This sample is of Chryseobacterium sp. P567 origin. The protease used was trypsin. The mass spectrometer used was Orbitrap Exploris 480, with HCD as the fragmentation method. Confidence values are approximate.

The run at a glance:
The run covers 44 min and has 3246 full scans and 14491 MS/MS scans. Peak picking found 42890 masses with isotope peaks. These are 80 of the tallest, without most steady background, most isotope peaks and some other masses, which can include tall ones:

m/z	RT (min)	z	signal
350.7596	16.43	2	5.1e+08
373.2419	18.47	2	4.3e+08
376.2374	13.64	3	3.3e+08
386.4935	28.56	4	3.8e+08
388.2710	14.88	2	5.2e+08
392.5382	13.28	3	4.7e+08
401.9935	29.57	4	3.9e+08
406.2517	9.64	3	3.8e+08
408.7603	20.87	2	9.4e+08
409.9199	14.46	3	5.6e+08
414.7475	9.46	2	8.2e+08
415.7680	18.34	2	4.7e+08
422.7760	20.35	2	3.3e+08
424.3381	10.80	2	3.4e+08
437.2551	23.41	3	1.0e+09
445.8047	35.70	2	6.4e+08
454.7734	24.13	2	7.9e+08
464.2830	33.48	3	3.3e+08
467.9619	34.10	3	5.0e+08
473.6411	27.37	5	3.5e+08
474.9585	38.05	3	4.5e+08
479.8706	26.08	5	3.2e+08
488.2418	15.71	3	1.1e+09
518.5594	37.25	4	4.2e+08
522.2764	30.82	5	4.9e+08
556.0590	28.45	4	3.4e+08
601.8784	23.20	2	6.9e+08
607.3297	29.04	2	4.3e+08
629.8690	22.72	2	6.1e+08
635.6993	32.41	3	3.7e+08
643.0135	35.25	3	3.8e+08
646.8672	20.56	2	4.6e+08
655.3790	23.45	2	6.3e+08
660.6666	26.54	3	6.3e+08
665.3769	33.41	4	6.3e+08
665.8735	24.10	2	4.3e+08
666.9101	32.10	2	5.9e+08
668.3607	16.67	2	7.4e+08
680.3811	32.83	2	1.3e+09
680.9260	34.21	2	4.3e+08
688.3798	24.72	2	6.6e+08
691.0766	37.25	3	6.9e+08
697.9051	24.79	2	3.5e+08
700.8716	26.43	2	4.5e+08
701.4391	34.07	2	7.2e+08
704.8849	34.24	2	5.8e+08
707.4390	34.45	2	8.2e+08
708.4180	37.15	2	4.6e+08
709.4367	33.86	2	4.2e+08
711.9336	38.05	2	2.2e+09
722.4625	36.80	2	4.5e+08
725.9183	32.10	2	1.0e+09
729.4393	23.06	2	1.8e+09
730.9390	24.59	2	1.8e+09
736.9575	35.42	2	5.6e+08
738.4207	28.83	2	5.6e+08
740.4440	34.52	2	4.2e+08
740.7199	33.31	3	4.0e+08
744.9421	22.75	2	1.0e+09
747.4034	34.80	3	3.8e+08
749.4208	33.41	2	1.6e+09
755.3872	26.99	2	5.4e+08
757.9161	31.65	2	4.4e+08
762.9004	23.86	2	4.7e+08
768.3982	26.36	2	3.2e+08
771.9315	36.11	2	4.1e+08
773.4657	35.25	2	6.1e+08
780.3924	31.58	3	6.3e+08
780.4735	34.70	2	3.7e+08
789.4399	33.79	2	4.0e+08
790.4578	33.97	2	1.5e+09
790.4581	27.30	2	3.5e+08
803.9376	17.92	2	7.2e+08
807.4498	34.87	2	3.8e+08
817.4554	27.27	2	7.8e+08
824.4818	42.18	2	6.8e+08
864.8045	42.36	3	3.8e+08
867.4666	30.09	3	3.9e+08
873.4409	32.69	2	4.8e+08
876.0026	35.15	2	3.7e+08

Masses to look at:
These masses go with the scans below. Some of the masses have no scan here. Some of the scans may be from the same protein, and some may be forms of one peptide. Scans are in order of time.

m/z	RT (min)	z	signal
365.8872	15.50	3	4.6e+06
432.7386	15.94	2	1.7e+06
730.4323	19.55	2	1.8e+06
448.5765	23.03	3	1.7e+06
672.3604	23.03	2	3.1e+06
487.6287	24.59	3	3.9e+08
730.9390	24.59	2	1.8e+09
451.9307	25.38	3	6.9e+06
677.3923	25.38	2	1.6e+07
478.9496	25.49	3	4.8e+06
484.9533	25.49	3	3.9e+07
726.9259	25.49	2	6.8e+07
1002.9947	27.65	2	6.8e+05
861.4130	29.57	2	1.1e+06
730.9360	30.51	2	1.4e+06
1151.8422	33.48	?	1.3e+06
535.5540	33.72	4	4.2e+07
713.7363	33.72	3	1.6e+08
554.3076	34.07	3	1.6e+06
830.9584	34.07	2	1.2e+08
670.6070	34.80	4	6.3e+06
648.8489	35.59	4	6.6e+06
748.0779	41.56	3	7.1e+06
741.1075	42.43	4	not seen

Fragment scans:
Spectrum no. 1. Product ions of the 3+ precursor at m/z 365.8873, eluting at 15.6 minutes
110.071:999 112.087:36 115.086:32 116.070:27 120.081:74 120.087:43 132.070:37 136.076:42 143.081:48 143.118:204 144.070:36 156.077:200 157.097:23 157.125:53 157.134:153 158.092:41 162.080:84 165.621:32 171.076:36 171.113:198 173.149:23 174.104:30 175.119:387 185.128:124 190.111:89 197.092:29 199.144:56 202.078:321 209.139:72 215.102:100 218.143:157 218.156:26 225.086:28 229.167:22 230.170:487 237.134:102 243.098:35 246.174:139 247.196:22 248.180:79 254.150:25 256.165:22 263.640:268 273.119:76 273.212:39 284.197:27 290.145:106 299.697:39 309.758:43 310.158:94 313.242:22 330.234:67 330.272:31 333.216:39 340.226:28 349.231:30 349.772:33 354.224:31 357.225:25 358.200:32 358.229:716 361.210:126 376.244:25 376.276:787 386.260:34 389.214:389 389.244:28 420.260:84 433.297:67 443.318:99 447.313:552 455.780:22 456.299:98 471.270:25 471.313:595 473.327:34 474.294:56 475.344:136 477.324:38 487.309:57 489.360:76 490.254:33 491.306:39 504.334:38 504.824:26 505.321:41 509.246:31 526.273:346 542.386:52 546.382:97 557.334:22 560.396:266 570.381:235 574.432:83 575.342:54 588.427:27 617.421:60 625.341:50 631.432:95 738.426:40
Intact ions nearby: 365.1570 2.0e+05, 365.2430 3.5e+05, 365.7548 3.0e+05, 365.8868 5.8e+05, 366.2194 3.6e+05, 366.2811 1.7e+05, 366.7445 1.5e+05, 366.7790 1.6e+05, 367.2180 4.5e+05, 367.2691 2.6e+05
Annotation:
  175.119 y1
  290.145 y2
  389.214 y3
  526.273 y4
  263.640 y4++
  625.341 y5
  738.426 y6
  358.229 b1
  471.313 b2
  570.381 b3
  354.224 b4++
  158.092 y1-NH3
  273.119 y2-NH3
  509.246 y4-NH3
  330.234 a1
  443.318 a2
  542.386 a3
  209.139 internal VH-CO
  215.102 internal VD
  237.134 internal VH
  110.071 imm. H
  112.087 imm. R-NH3
  230.170 intact tag
Proposed peptide: [TMT6plex]-QLVHVDR
Certainty: 99%
Other candidates: none in contention

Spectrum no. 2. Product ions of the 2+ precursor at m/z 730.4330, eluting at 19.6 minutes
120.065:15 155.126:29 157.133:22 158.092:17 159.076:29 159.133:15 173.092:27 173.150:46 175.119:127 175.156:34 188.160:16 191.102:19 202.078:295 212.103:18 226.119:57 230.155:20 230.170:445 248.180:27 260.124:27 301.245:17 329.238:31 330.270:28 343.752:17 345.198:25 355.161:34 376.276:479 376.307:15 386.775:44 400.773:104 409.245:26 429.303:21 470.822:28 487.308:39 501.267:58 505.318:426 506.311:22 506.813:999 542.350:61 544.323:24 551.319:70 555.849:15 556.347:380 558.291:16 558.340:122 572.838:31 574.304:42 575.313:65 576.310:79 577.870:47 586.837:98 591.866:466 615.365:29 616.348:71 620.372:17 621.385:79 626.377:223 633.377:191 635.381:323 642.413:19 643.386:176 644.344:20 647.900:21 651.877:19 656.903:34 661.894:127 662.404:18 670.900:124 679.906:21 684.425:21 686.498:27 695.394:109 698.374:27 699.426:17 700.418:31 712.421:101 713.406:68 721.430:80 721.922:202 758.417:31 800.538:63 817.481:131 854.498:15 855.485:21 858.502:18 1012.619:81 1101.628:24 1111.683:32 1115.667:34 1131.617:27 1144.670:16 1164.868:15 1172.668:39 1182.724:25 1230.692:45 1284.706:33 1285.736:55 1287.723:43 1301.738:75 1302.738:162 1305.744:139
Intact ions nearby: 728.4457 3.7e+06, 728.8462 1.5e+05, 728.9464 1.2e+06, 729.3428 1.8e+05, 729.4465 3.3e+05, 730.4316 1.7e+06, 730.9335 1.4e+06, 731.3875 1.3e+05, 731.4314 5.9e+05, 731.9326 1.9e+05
Annotation:
  175.119 y1
  544.323 y5
  643.386 y6
  758.417 y7
  1115.667 y8
  558.340 y8++
  345.198 b1
  817.481 b3
  1101.628 b6
  551.319 b6++
  1172.668 b7
  586.837 b7++
  158.092 y1-NH3
  1144.670 a7
  721.430 parent-H2O++
  721.922 parent-NH3++
  230.170 intact tag
Proposed peptide: [TMT6plex]-DK[TMT6plex]DVANAIR
Certainty: 90%
Other candidates: none in contention

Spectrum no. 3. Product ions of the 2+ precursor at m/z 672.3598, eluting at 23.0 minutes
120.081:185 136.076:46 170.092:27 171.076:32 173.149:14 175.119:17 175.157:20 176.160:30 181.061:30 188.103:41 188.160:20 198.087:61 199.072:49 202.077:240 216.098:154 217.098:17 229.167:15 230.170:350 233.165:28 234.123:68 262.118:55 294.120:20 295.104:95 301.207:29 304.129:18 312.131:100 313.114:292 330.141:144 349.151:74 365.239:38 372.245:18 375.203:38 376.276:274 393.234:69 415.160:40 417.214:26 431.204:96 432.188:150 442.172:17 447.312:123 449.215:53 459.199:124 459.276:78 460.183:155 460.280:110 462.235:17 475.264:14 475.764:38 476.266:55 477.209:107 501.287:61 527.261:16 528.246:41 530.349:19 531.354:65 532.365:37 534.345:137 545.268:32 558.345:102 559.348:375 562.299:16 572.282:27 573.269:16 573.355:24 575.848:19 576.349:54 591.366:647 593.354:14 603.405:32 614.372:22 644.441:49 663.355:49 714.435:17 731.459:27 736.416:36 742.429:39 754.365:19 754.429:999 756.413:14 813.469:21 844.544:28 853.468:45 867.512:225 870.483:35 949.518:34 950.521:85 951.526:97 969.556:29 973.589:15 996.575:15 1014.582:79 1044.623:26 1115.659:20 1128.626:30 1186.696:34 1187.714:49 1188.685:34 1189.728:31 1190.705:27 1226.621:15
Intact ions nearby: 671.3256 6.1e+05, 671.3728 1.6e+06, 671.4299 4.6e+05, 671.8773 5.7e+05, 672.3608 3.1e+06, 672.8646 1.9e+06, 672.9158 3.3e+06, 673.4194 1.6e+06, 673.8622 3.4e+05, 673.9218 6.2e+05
Annotation:
  376.276 y1
  447.312 y2
  534.345 y3
  591.366 y4
  754.429 y5
  867.512 y6
  1014.582 y7
  1128.626 y8
  216.098 b2
  330.141 b3
  477.209 b4
  573.355 y4-H2O
  736.416 y5-H2O
  996.575 y7-H2O
  198.087 b2-H2O
  199.072 b2-NH3
  312.131 b3-H2O
  313.114 b3-NH3
  459.199 b4-H2O
  460.183 b4-NH3
  572.282 b5-H2O
  573.269 b5-NH3
  188.103 a2
  449.215 a4
  663.355 parent-H2O++
  234.123 internal NF-CO
  262.118 internal NF
  349.151 internal SNF
  375.203 internal NFI
  462.235 internal SNFI
  120.081 imm. F
  136.076 imm. Y
  230.170 intact tag
Proposed peptide: QSNFIYGSAK[TMT6plex]
Certainty: 99%
Other candidates: none in contention

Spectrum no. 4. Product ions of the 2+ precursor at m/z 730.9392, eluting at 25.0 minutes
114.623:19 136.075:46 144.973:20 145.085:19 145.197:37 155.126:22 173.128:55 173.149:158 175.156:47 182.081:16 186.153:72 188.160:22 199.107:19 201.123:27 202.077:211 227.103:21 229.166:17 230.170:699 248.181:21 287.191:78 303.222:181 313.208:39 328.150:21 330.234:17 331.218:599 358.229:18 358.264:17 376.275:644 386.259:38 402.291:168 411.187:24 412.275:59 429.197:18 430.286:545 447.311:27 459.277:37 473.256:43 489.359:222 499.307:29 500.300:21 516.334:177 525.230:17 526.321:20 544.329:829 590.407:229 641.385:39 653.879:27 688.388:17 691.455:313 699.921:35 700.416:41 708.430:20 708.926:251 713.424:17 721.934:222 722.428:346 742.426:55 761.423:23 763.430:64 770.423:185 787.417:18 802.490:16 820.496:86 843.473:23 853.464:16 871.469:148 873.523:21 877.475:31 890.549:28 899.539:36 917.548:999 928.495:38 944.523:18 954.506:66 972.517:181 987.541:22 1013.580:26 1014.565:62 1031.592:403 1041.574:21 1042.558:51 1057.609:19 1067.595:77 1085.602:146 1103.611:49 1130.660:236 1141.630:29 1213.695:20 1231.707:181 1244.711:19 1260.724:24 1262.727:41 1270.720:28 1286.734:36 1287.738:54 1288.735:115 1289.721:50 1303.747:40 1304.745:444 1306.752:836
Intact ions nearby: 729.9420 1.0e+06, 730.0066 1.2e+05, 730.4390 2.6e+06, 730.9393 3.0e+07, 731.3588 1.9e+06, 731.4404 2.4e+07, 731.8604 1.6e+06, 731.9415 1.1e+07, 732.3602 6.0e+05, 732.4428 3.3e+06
Annotation:
  376.275 y1
  489.359 y2
  590.407 y3
  691.455 y4
  820.496 y5
  917.548 y6
  459.277 y6++
  1031.592 y7
  1130.660 y8
  331.218 b1
  430.286 b2
  544.329 b3
  641.385 b4
  770.423 b5
  871.469 b6
  972.517 b7
  1085.602 b8
  358.264 y1-H2O
  802.490 y5-H2O
  899.539 y6-H2O
  1013.580 y7-H2O
  1014.565 y7-NH3
  412.275 b2-H2O
  526.321 b3-H2O
  853.464 b6-H2O
  954.506 b7-H2O
  1067.595 b8-H2O
  303.222 a1
  402.291 a2
  516.334 a3
  742.426 a5
  843.473 a6
  944.523 a7
  1057.609 a8
  721.934 parent-H2O++
  722.428 parent-NH3++
  199.107 internal PE-CO
  227.103 internal PE
  328.150 internal PET
  429.197 internal PETT
  230.170 intact tag
Proposed peptide: [TMT6plex]-TVNPETTIK[TMT6plex]
Certainty: 99%
Other candidates: none in contention

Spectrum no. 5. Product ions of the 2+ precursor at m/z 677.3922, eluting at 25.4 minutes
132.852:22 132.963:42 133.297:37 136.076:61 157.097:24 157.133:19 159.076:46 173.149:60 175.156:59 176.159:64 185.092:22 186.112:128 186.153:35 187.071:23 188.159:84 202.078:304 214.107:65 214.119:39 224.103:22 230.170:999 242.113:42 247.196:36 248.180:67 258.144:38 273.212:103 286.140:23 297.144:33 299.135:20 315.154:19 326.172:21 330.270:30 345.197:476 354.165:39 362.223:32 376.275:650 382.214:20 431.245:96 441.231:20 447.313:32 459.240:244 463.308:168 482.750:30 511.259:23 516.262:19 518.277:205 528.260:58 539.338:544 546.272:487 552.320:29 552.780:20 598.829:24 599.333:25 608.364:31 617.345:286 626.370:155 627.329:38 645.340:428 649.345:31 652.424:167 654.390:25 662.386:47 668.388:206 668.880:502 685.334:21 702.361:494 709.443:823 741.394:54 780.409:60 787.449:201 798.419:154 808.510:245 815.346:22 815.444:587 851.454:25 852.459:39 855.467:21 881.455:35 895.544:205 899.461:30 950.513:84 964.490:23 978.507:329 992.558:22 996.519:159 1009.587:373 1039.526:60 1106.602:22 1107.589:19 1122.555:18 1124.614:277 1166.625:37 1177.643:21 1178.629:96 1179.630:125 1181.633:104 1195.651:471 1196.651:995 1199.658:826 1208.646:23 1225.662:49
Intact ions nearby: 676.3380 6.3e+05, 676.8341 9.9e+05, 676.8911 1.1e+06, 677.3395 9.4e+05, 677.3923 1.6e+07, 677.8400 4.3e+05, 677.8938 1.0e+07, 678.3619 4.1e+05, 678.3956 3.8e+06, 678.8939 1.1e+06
Annotation:
  376.275 y1
  539.338 y2
  652.424 y3
  709.443 y4
  808.510 y5
  895.544 y6
  1009.587 y7
  345.197 b1
  459.240 b2
  546.272 b3
  645.340 b4
  702.361 b5
  815.444 b6
  978.507 b7
  992.558 y7-NH3
  441.231 b2-H2O
  528.260 b3-H2O
  627.329 b4-H2O
  685.334 b5-NH3
  798.419 b6-NH3
  431.245 a2
  518.277 a3
  617.345 a4
  787.449 a6
  950.513 a7
  668.388 parent-H2O++
  668.880 parent-NH3++
  157.097 internal VG
  136.076 imm. Y
  230.170 intact tag
Proposed peptide: [TMT6plex]-DNSVGLYK[TMT6plex]
Certainty: 99%
Other candidates: none in contention

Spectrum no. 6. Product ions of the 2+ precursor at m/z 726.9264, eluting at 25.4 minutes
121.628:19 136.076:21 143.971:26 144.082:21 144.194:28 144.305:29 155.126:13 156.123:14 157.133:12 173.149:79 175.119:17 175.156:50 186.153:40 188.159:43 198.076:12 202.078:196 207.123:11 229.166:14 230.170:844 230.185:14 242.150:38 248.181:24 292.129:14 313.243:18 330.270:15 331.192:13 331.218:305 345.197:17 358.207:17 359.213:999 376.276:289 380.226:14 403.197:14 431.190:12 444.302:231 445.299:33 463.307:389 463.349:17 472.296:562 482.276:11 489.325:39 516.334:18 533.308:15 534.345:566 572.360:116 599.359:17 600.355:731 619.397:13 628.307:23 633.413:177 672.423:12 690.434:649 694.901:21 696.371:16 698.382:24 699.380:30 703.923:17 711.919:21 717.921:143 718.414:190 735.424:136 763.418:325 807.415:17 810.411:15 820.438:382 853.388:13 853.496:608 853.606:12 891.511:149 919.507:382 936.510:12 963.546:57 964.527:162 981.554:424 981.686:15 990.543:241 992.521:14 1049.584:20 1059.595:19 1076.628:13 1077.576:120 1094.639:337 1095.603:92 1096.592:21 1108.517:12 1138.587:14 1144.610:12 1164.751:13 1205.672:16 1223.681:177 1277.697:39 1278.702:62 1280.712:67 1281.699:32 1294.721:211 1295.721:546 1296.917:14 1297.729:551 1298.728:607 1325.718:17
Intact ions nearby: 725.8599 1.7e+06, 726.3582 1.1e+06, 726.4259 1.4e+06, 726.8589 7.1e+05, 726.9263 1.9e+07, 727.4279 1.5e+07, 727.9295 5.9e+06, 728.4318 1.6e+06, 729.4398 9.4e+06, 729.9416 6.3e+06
Annotation:
  376.276 y1
  463.307 y2
  534.345 y3
  633.413 y4
  690.434 y5
  853.496 y6
  981.554 y7
  1094.639 y8
  359.213 b1
  472.296 b2
  600.355 b3
  763.418 b4
  820.438 b5
  919.507 b6
  990.543 b7
  1077.576 b8
  445.299 y2-H2O
  516.334 y3-H2O
  672.423 y5-H2O
  963.546 y7-H2O
  964.527 y7-NH3
  482.276 y7-H2O++
  1076.628 y8-H2O
  331.218 a1
  444.302 a2
  572.360 a3
  735.424 a4
  891.511 a6
  1049.584 a8
  717.921 parent-H2O++
  718.414 parent-NH3++
  242.150 internal IQ
  292.129 internal QY
  136.076 imm. Y
  230.170 intact tag
Proposed peptide: [TMT6plex]-EIQYGVASK[TMT6plex]
Certainty: 99%
Other candidates: none in contention

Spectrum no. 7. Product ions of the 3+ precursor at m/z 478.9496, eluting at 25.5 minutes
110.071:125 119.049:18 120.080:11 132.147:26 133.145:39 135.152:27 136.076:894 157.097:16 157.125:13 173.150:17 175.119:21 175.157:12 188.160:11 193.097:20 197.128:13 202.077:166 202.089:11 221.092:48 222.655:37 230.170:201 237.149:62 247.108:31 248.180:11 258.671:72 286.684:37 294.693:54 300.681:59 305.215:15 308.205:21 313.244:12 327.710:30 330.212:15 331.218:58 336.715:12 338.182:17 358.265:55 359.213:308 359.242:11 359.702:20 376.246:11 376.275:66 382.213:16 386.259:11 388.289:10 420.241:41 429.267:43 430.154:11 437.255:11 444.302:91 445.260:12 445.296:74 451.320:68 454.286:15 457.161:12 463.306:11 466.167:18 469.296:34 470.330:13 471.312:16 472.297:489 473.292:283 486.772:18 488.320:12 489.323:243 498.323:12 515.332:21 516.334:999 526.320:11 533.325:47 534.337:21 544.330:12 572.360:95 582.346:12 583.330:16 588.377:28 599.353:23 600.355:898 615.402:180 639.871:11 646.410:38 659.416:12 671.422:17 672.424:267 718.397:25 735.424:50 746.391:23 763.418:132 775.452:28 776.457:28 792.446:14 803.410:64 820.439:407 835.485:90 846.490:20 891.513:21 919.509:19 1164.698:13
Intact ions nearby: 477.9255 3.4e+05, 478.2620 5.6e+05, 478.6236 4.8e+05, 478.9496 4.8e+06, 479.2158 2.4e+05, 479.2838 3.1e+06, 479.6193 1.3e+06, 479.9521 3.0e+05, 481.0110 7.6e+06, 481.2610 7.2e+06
Against scan 6, the neutral mass is about 18.01 Da lighter. The peaks in common include that scan's b1, b2, b3, b4, b5, b6 and y1. Shifted by that mass: that scan's y2 to 445.296, y3 to 516.334, y4 to 615.402, y5 to 672.424, y6 to 835.485.
Annotation:
  376.275 y1
  445.296 y2
  516.334 y3
  258.671 y3++
  615.402 y4
  308.205 y4++
  672.424 y5
  336.715 y5++
  835.485 y6
  359.213 b1
  472.297 b2
  600.355 b3
  763.418 b4
  820.439 b5
  919.509 b6
  358.265 y1-H2O
  498.323 y3-H2O
  327.710 y5-H2O++
  454.286 b2-H2O
  582.346 b3-H2O
  583.330 b3-NH3
  746.391 b4-NH3
  803.410 b5-NH3
  331.218 a1
  444.302 a2
  572.360 a3
  735.424 a4
  792.446 a5
  891.513 a6
  157.097 internal GV
  193.097 internal YG-CO
  221.092 internal YG
  136.076 imm. Y
  230.170 intact tag
Proposed peptide: [TMT6plex]-EIQYGVAS[Dehydrated]K[TMT6plex]
Certainty: 70%
Other candidates: none in contention

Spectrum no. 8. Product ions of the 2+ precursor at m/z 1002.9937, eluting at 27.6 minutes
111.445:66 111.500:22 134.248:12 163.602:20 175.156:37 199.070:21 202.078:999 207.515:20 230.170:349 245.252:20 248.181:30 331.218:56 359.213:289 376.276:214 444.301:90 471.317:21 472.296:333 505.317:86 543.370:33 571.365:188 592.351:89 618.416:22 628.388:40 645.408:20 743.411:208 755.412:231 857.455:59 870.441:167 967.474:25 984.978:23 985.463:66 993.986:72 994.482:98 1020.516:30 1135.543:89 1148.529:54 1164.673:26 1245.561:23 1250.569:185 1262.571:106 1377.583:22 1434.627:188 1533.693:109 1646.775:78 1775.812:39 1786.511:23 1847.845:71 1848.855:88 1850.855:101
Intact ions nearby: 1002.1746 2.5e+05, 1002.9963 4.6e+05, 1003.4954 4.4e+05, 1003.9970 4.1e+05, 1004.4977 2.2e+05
Annotation:
  376.276 y1
  505.317 y2
  592.351 y3
  755.412 y4
  870.441 y5
  985.463 y6
  1148.529 y7
  1262.571 y8
  1377.583 y9
  1434.627 y10
  1533.693 y11
  1646.775 y12
  359.213 b1
  472.296 b2
  571.365 b3
  628.388 b4
  743.411 b5
  857.455 b6
  1020.516 b7
  1135.543 b8
  1250.569 b9
  331.218 a1
  444.301 a2
  543.370 a3
  993.986 parent-H2O++
  994.482 parent-NH3++
  230.170 intact tag
Proposed peptide: [TMT6plex]-EIVGDNYDDYSEK[TMT6plex]
Certainty: 99%
Other candidates: none in contention

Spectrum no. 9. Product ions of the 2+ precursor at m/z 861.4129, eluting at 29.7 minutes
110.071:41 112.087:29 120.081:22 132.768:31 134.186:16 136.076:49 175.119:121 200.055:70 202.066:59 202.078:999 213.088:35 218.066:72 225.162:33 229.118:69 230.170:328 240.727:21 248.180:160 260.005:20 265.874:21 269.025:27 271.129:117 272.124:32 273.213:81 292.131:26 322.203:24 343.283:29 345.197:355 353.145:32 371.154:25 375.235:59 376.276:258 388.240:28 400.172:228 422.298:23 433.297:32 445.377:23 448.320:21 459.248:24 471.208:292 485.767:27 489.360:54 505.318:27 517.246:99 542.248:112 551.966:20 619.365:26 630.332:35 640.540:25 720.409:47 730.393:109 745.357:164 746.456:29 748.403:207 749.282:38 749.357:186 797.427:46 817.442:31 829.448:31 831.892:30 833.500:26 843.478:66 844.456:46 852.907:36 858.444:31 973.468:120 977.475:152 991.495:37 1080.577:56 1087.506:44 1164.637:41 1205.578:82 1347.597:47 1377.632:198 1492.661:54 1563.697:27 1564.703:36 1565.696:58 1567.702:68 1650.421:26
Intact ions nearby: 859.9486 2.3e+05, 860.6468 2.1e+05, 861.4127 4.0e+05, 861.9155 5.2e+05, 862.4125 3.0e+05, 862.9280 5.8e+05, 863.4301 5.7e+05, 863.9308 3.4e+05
Annotation:
  175.119 y1
  375.235 y3
  749.357 y6
  977.475 y8
  1205.578 y10
  1377.632 y12
  345.197 b1
  517.246 b3
  630.332 b4
  745.357 b5
  858.444 b6
  973.468 b7
  1087.506 b8
  1347.597 b10
  852.907 parent-NH3++
  112.087 imm. R-NH3
  230.170 intact tag
Proposed peptide: [TMT6plex]-N[Deamidated]GDIDIDNMEVTR
Certainty: 99%
Other candidates: none in contention

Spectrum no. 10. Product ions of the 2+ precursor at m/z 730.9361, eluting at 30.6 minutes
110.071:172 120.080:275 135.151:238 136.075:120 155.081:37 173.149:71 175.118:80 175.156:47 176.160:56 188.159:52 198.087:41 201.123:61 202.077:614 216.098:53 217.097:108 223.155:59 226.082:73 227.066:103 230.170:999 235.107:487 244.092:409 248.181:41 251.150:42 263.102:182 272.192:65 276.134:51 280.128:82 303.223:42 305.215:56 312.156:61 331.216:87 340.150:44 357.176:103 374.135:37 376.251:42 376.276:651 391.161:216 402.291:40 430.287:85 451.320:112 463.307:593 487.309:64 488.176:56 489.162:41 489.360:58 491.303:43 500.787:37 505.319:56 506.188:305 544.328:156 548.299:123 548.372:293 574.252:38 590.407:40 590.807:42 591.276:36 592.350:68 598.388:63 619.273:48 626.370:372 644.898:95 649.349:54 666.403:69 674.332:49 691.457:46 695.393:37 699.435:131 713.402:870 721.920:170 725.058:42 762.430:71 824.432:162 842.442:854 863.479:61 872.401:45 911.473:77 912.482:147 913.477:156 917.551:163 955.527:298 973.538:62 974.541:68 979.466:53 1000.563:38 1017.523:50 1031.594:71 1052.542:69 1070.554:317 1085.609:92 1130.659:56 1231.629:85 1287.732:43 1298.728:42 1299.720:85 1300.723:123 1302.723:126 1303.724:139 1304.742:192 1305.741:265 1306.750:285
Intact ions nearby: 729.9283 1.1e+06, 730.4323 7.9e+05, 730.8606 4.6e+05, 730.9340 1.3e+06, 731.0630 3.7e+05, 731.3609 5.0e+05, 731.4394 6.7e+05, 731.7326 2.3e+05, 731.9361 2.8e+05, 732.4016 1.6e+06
The same precursor as scan 4, but 6 min later. Shared peaks include scan 4's b8, y1, y2, y3, y4, y6, y7 and y8.
Annotation:
  376.276 y1
  489.360 y2
  590.407 y3
  691.457 y4
  917.551 y6
  1031.594 y7
  1130.659 y8
  331.216 b1
  430.287 b2
  544.328 b3
  1085.609 b8
  303.223 a1
  402.291 a2
  230.170 intact tag
Proposed peptide: [TMT6plex]-TVNPETTIK[TMT6plex]
Certainty: 75%
Other candidates: none in contention

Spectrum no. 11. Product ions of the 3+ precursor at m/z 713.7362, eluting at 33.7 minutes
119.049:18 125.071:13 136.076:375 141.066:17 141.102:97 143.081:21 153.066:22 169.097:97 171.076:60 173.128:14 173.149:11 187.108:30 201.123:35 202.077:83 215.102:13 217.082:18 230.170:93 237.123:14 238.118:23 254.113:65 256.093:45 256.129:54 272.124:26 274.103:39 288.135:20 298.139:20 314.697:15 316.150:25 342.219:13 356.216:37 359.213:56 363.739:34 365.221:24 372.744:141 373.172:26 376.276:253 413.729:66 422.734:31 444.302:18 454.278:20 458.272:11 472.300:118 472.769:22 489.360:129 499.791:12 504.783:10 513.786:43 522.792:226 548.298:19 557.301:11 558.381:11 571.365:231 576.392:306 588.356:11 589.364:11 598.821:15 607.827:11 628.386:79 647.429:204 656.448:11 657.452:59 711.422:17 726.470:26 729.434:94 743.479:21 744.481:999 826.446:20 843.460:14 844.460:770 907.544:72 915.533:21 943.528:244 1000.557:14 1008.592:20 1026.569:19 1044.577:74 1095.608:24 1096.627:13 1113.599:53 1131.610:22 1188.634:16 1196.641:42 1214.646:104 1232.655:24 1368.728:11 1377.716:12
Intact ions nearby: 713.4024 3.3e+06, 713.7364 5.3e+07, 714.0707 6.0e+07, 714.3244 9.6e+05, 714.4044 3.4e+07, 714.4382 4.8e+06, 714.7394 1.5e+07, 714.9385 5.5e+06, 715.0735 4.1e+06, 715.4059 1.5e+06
Annotation:
  376.276 y1
  489.360 y2
  576.392 y3
  647.429 y4
  744.481 y5
  372.744 y5++
  907.544 y6
  454.278 y6++
  1008.592 y7
  359.213 b1
  472.300 b2
  571.365 b3
  628.386 b4
  729.434 b5
  844.460 b6
  943.528 b7
  1044.577 b8
  1131.610 b9
  1232.655 b10
  558.381 y3-H2O
  726.470 y5-H2O
  363.739 y5-H2O++
  711.422 b5-H2O
  826.446 b6-H2O
  1026.569 b8-H2O
  1113.599 b9-H2O
  1214.646 b10-H2O
  1377.716 b11-H2O
  444.302 a2
  915.533 a7
  141.102 internal PA-CO
  169.097 internal PA
  173.128 internal VT-CO
  187.108 internal DV-CO
  201.123 internal VT
  215.102 internal DV
  217.082 internal TD
  238.118 internal PAS-H2O
  256.093 internal GTD-H2O
  256.129 internal PAS
  274.103 internal GTD
  298.139 internal TDV-H2O
  316.150 internal TDV
  373.172 internal VGTD
  136.076 imm. Y
  230.170 intact tag
Proposed peptide: [TMT6plex]-EIVGTDVTSTYPASLK[TMT6plex]
Certainty: 99%
Other candidates: none in contention

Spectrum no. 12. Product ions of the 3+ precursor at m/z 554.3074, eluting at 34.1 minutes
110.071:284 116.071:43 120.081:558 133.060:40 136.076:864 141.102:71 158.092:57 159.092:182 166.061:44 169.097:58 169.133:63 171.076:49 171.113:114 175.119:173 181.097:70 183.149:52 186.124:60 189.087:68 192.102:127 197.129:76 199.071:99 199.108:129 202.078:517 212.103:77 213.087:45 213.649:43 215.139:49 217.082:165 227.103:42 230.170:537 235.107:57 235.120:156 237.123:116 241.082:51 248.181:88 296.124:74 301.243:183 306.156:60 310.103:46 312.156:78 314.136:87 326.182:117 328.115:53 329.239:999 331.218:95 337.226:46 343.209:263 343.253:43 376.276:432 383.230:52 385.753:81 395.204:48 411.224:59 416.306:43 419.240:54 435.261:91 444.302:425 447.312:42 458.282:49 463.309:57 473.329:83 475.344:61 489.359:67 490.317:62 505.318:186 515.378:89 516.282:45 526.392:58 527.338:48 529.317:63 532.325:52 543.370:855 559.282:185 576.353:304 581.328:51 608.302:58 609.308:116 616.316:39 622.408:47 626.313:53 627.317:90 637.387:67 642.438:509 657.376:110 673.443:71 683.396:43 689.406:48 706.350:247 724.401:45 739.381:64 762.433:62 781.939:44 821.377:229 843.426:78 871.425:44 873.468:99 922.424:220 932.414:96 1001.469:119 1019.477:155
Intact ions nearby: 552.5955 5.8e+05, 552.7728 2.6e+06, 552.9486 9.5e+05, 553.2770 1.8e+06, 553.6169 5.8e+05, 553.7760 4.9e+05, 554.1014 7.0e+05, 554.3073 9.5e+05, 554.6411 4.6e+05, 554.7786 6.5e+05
Annotation:
  175.119 y1
  343.209 y3
  559.282 y5
  706.350 y6
  821.377 y7
  922.424 y8
  1019.477 y9
  609.308 y11++
  331.218 b1
  444.302 b2
  543.370 b3
  642.438 b4
  158.092 y1-NH3
  326.182 y3-NH3
  1001.469 y9-H2O
  416.306 a2
  515.378 a3
  296.124 internal PTD-H2O
  314.136 internal PTD
  120.081 imm. F
  230.170 intact tag
Proposed peptide: [TMT6plex]-TIVVPTDFSEPAR
Certainty: 99%
Other candidates: none in contention

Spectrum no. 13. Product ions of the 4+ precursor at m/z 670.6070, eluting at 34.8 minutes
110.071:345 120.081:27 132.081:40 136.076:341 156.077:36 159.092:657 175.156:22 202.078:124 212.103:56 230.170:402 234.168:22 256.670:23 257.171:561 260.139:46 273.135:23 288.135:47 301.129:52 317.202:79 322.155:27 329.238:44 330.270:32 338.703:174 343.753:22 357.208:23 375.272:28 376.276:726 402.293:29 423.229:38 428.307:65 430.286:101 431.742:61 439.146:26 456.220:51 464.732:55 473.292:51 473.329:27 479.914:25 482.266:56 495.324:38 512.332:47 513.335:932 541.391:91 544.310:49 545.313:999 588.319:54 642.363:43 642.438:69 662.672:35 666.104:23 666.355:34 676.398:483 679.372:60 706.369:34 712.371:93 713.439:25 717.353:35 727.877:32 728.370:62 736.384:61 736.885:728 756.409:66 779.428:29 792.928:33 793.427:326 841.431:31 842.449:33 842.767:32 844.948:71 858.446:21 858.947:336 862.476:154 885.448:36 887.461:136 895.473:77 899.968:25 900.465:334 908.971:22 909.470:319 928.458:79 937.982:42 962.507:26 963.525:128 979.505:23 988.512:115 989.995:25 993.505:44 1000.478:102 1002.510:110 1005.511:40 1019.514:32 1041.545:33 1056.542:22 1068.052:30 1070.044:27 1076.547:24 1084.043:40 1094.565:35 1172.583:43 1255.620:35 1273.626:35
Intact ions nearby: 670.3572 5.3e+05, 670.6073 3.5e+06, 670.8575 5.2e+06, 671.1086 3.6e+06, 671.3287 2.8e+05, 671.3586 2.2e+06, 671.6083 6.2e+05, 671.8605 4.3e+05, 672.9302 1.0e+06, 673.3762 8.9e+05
Annotation:
  376.276 y1
  513.335 y2
  257.171 y2++
  676.398 y3
  338.703 y3++
  862.476 y4
  431.742 y4++
  963.525 y5
  482.266 y5++
  1094.565 y6
  962.507 y11++
  1068.052 y13++
  712.371 y13+++
  317.202 b1
  430.286 b2
  545.313 b3
  642.363 b4
  756.409 b5
  885.448 b6
  1000.478 b7
  679.372 b8++
  736.885 b9++
  793.427 b10++
  858.947 b11++
  909.470 b12++
  1002.510 b13++
  1084.043 b14++
  495.324 y2-H2O
  423.229 y4-NH3++
  1076.547 y6-H2O
  727.877 b9-H2O++
  728.370 b9-NH3++
  900.465 b12-H2O++
  993.505 b13-H2O++
  402.293 a2
  666.104 parent-H2O++++
  666.355 parent-NH3++++
  212.103 internal PN
  260.139 internal TW-CO
  273.135 internal YH-CO
  288.135 internal TW
  301.129 internal YH
  473.292 internal DK[TMT6plex]
  588.319 internal DK[TMT6plex]D
  928.458 internal PNEDK[TMT6plex]D
  110.071 imm. H
  136.076 imm. Y
  159.092 imm. W
  230.170 intact tag
Proposed peptide: [TMT6plex]-SIDPNEDK[TMT6plex]DLMTWYHK[TMT6plex]
Certainty: 99%
Other candidates: none in contention

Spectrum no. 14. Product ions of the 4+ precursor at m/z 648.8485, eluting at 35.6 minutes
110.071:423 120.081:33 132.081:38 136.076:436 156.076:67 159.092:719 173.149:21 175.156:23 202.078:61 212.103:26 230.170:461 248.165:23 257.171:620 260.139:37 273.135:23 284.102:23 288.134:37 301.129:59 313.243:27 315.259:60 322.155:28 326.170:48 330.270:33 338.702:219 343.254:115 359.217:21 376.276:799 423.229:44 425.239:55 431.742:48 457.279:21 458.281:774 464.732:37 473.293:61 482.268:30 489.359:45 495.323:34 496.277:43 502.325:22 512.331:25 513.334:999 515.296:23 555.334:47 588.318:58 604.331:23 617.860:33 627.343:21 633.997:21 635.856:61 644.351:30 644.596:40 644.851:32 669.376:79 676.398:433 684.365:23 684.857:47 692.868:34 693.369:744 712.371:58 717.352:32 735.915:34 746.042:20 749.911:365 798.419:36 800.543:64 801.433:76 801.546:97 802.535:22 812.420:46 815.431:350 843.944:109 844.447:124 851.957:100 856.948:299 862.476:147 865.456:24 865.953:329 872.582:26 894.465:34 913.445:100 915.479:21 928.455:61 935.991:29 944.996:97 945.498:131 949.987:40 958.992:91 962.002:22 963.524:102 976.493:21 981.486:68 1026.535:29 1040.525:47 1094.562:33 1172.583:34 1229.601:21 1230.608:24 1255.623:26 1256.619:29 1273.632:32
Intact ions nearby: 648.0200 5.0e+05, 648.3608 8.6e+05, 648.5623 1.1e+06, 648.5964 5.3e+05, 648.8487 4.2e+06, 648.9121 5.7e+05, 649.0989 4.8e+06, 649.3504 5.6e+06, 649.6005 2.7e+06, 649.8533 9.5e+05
Compared with scan 13, the neutral mass is about 87.03 Da lighter. Recurring here: scan 13's y3, y3++, y4, y4++, y5, y5++, y6 and y13+++. Shifted by that mass: that scan's b2 to 343.254 (b1 here), b3 to 458.281 (b2 here), b4 to 555.334 (b3 here), b5 to 669.376 (b4 here), b6 to 798.419 (b5 here).
Annotation:
  376.276 y1
  513.334 y2
  257.171 y2++
  676.398 y3
  338.702 y3++
  862.476 y4
  431.742 y4++
  963.524 y5
  482.268 y5++
  1094.562 y6
  604.331 y7++
  712.371 y13+++
  343.254 b1
  458.281 b2
  555.334 b3
  669.376 b4
  798.419 b5
  913.445 b6
  635.856 b7++
  693.369 b8++
  749.911 b9++
  815.431 b10++
  865.953 b11++
  958.992 b12++
  1040.525 b13++
  495.323 y2-H2O
  423.229 y4-NH3++
  627.343 b7-NH3++
  684.365 b8-H2O++
  684.857 b8-NH3++
  856.948 b11-H2O++
  949.987 b12-H2O++
  315.259 a1
  644.351 parent-H2O++++
  644.596 parent-NH3++++
  212.103 internal PN
  260.139 internal TW-CO
  273.135 internal YH-CO
  288.134 internal TW
  301.129 internal YH
  473.293 internal DK[TMT6plex]
  588.318 internal DK[TMT6plex]D
  928.455 internal PNEDK[TMT6plex]D
  110.071 imm. H
  136.076 imm. Y
  159.092 imm. W
  230.170 intact tag
  644.851 parent-NH3++++ iso1
Proposed peptide: [TMT6plex]-IDPNEDK[TMT6plex]DLMTWYHK[TMT6plex]
Certainty: 99%
Other candidates: none in contention

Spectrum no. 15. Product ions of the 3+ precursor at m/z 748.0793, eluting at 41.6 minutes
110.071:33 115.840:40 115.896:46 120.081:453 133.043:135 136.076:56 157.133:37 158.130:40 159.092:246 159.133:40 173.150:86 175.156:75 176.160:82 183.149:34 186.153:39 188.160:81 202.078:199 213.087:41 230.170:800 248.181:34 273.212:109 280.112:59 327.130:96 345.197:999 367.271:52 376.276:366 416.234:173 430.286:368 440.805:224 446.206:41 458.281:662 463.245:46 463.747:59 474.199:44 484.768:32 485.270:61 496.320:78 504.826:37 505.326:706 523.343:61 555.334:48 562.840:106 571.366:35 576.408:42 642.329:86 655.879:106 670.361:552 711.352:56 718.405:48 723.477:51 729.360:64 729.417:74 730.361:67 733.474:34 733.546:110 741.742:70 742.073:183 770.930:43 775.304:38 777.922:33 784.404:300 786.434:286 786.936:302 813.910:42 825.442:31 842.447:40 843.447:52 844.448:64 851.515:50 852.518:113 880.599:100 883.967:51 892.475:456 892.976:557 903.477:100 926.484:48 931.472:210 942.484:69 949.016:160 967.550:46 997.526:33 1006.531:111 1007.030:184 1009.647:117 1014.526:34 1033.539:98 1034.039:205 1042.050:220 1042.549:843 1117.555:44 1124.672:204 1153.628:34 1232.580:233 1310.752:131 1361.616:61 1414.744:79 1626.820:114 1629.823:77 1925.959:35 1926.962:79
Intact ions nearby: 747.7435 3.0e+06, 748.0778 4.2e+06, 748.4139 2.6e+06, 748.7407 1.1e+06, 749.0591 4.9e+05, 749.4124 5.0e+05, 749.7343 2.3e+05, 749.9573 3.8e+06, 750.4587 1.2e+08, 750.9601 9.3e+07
Annotation:
  376.276 y1
  367.271 y2++
  880.599 y3
  440.805 y3++
  1009.647 y4
  505.326 y4++
  1124.672 y5
  562.840 y5++
  1310.752 y6
  655.879 y6++
  729.417 y7++
  786.434 y8++
  892.475 y10++
  949.016 y11++
  345.197 b1
  458.281 b2
  555.334 b3
  670.361 b4
  784.404 b5
  931.472 b6
  1117.555 b7
  1232.580 b8
  1361.616 b9
  496.320 y4-H2O++
  777.922 y8-NH3++
  883.967 y10-NH3++
  430.286 a2
  903.477 a6
  741.742 parent-H2O+++
  742.073 parent-NH3+++
  213.087 internal PD
  327.130 internal PDN
  474.199 internal PDNF
  775.304 internal PDNFWD
  120.081 imm. F
  159.092 imm. W
  230.170 intact tag
  786.936 y8++ iso1
  892.976 y10++ iso1
Proposed peptide: [TMT6plex]-DLPDNFWDEFK[TMT6plex]K[TMT6plex] at M+1
Certainty: 99%
Other candidates: none in contention

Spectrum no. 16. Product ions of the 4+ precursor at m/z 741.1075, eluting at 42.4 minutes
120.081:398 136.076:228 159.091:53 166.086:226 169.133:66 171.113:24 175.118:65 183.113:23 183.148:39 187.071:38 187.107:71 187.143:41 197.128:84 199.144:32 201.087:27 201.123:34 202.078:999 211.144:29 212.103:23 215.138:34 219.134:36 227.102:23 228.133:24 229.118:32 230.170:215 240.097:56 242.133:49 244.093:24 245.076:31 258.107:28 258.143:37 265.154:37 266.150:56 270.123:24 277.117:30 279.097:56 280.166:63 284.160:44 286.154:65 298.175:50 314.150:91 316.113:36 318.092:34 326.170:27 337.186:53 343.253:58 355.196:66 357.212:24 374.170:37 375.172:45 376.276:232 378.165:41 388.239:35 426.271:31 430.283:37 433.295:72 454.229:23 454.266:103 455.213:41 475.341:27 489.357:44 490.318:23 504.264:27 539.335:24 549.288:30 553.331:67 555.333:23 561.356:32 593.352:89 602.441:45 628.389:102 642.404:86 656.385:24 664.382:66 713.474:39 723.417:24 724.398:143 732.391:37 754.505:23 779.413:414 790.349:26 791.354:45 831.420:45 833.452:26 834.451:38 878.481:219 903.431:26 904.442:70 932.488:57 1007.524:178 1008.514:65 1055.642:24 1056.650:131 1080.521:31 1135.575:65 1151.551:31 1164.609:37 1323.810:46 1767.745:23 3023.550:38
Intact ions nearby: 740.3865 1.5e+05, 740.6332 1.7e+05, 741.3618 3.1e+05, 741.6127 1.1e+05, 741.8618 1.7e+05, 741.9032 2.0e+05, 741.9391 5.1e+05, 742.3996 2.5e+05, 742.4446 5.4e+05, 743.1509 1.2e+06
Annotation:
  166.086 y1
  265.154 y2
  343.253 b1
  430.283 b2
  593.352 b3
  664.382 b4
  779.413 b5
  878.481 b6
  1007.524 b7
  1135.575 b8
  258.143 internal VSA
  266.150 internal PVS-H2O
  284.160 internal PVS
  316.113 internal DAE
  318.092 internal SDD
  355.196 internal PVSA
  357.212 internal VSAV
  378.165 internal VYD
  454.266 internal PVSAV
  553.331 internal PVSAVV
  120.081 imm. F
  136.076 imm. Y
  230.170 intact tag
Proposed peptide: [TMT6plex]-ISYADVEQSDDAEDVPVSAVVYDVF
Certainty: 90%
Other candidates: none in contention

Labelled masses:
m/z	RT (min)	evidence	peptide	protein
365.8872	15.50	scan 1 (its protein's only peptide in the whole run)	[TMT6plex]-QLVHVDR	Glycosyltransferase family 39 protein (A0A411DJR4) (rests on one peptide)
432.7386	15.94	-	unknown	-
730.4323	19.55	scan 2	[TMT6plex]-DK[TMT6plex]DVANAIR	Peptidase S8 (A0A411DQV9)
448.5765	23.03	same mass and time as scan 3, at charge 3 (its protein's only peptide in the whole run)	QSNFIYGSAK[TMT6plex]	SDR family NAD(P)-dependent oxidoreductase (A0AAD0YZP4) (rests on one peptide)
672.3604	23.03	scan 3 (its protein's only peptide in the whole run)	QSNFIYGSAK[TMT6plex]	SDR family NAD(P)-dependent oxidoreductase (A0AAD0YZP4) (rests on one peptide)
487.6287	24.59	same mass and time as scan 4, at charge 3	[TMT6plex]-TVNPETTIK[TMT6plex]	CBS domain-containing protein (A0A411DHM5)
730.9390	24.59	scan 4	[TMT6plex]-TVNPETTIK[TMT6plex]	CBS domain-containing protein (A0A411DHM5)
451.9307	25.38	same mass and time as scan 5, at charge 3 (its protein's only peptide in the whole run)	[TMT6plex]-DNSVGLYK[TMT6plex]	Uncharacterized protein (A0A411DM96) (rests on one peptide)
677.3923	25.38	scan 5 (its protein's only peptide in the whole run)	[TMT6plex]-DNSVGLYK[TMT6plex]	Uncharacterized protein (A0A411DM96) (rests on one peptide)
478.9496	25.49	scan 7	[TMT6plex]-EIQYGVAS[Dehydrated]K[TMT6plex] (uncertain)	a variant or close relative of Peptidase S8 (A0A411DQV9), if the peptide is right
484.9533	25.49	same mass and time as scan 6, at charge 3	[TMT6plex]-EIQYGVASK[TMT6plex]	a variant or close relative of Peptidase S8 (A0A411DQV9)
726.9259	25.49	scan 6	[TMT6plex]-EIQYGVASK[TMT6plex]	a variant or close relative of Peptidase S8 (A0A411DQV9)
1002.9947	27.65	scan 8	[TMT6plex]-EIVGDNYDDYSEK[TMT6plex]	Peptidase S8 (A0A411DQV9)
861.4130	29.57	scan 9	[TMT6plex]-N[Deamidated]GDIDIDNMEVTR	a variant or close relative of Peptidase S8 (A0A411DQV9)
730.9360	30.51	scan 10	[TMT6plex]-TVNPETTIK[TMT6plex] (uncertain)	CBS domain-containing protein (A0A411DHM5), if the peptide is right
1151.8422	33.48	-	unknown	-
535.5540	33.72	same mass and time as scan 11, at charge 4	[TMT6plex]-EIVGTDVTSTYPASLK[TMT6plex]	Hemin ABC transporter substrate-binding protein (A0A411DLP3)
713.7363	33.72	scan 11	[TMT6plex]-EIVGTDVTSTYPASLK[TMT6plex]	Hemin ABC transporter substrate-binding protein (A0A411DLP3)
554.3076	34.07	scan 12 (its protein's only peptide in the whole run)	[TMT6plex]-TIVVPTDFSEPAR	Universal stress protein (A0A411DTN8) (rests on one peptide)
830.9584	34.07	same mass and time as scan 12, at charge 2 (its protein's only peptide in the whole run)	[TMT6plex]-TIVVPTDFSEPAR	Universal stress protein (A0A411DTN8) (rests on one peptide)
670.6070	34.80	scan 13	[TMT6plex]-SIDPNEDK[TMT6plex]DLMTWYHK[TMT6plex]	Peptidase S8 (A0A411DQV9)
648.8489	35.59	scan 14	[TMT6plex]-IDPNEDK[TMT6plex]DLMTWYHK[TMT6plex]	Peptidase S8 (A0A411DQV9)
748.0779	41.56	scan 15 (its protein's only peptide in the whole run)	[TMT6plex]-DLPDNFWDEFK[TMT6plex]K[TMT6plex] at M+1	DUF2059 domain-containing protein (A0A411DPI8) (rests on one peptide)
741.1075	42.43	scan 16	[TMT6plex]-ISYADVEQSDDAEDVPVSAVVYDVF	CBS domain-containing protein (A0A411DHM5)

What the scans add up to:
- Scans 2, 6, 8, 9, 13 and 14: 6 peptides of Peptidase S8 (EU348_16830, A0A411DQV9, Chryseobacterium indologenes) or of its close relatives. Scan 7 may belong here too.
- Scans 4 and 16: 2 peptides of CBS domain-containing protein (EU348_01205, A0A411DHM5, Chryseobacterium indologenes). These scans cover residues 59-83 and 95-103 of its 142 residues. Scan 10 may belong here too.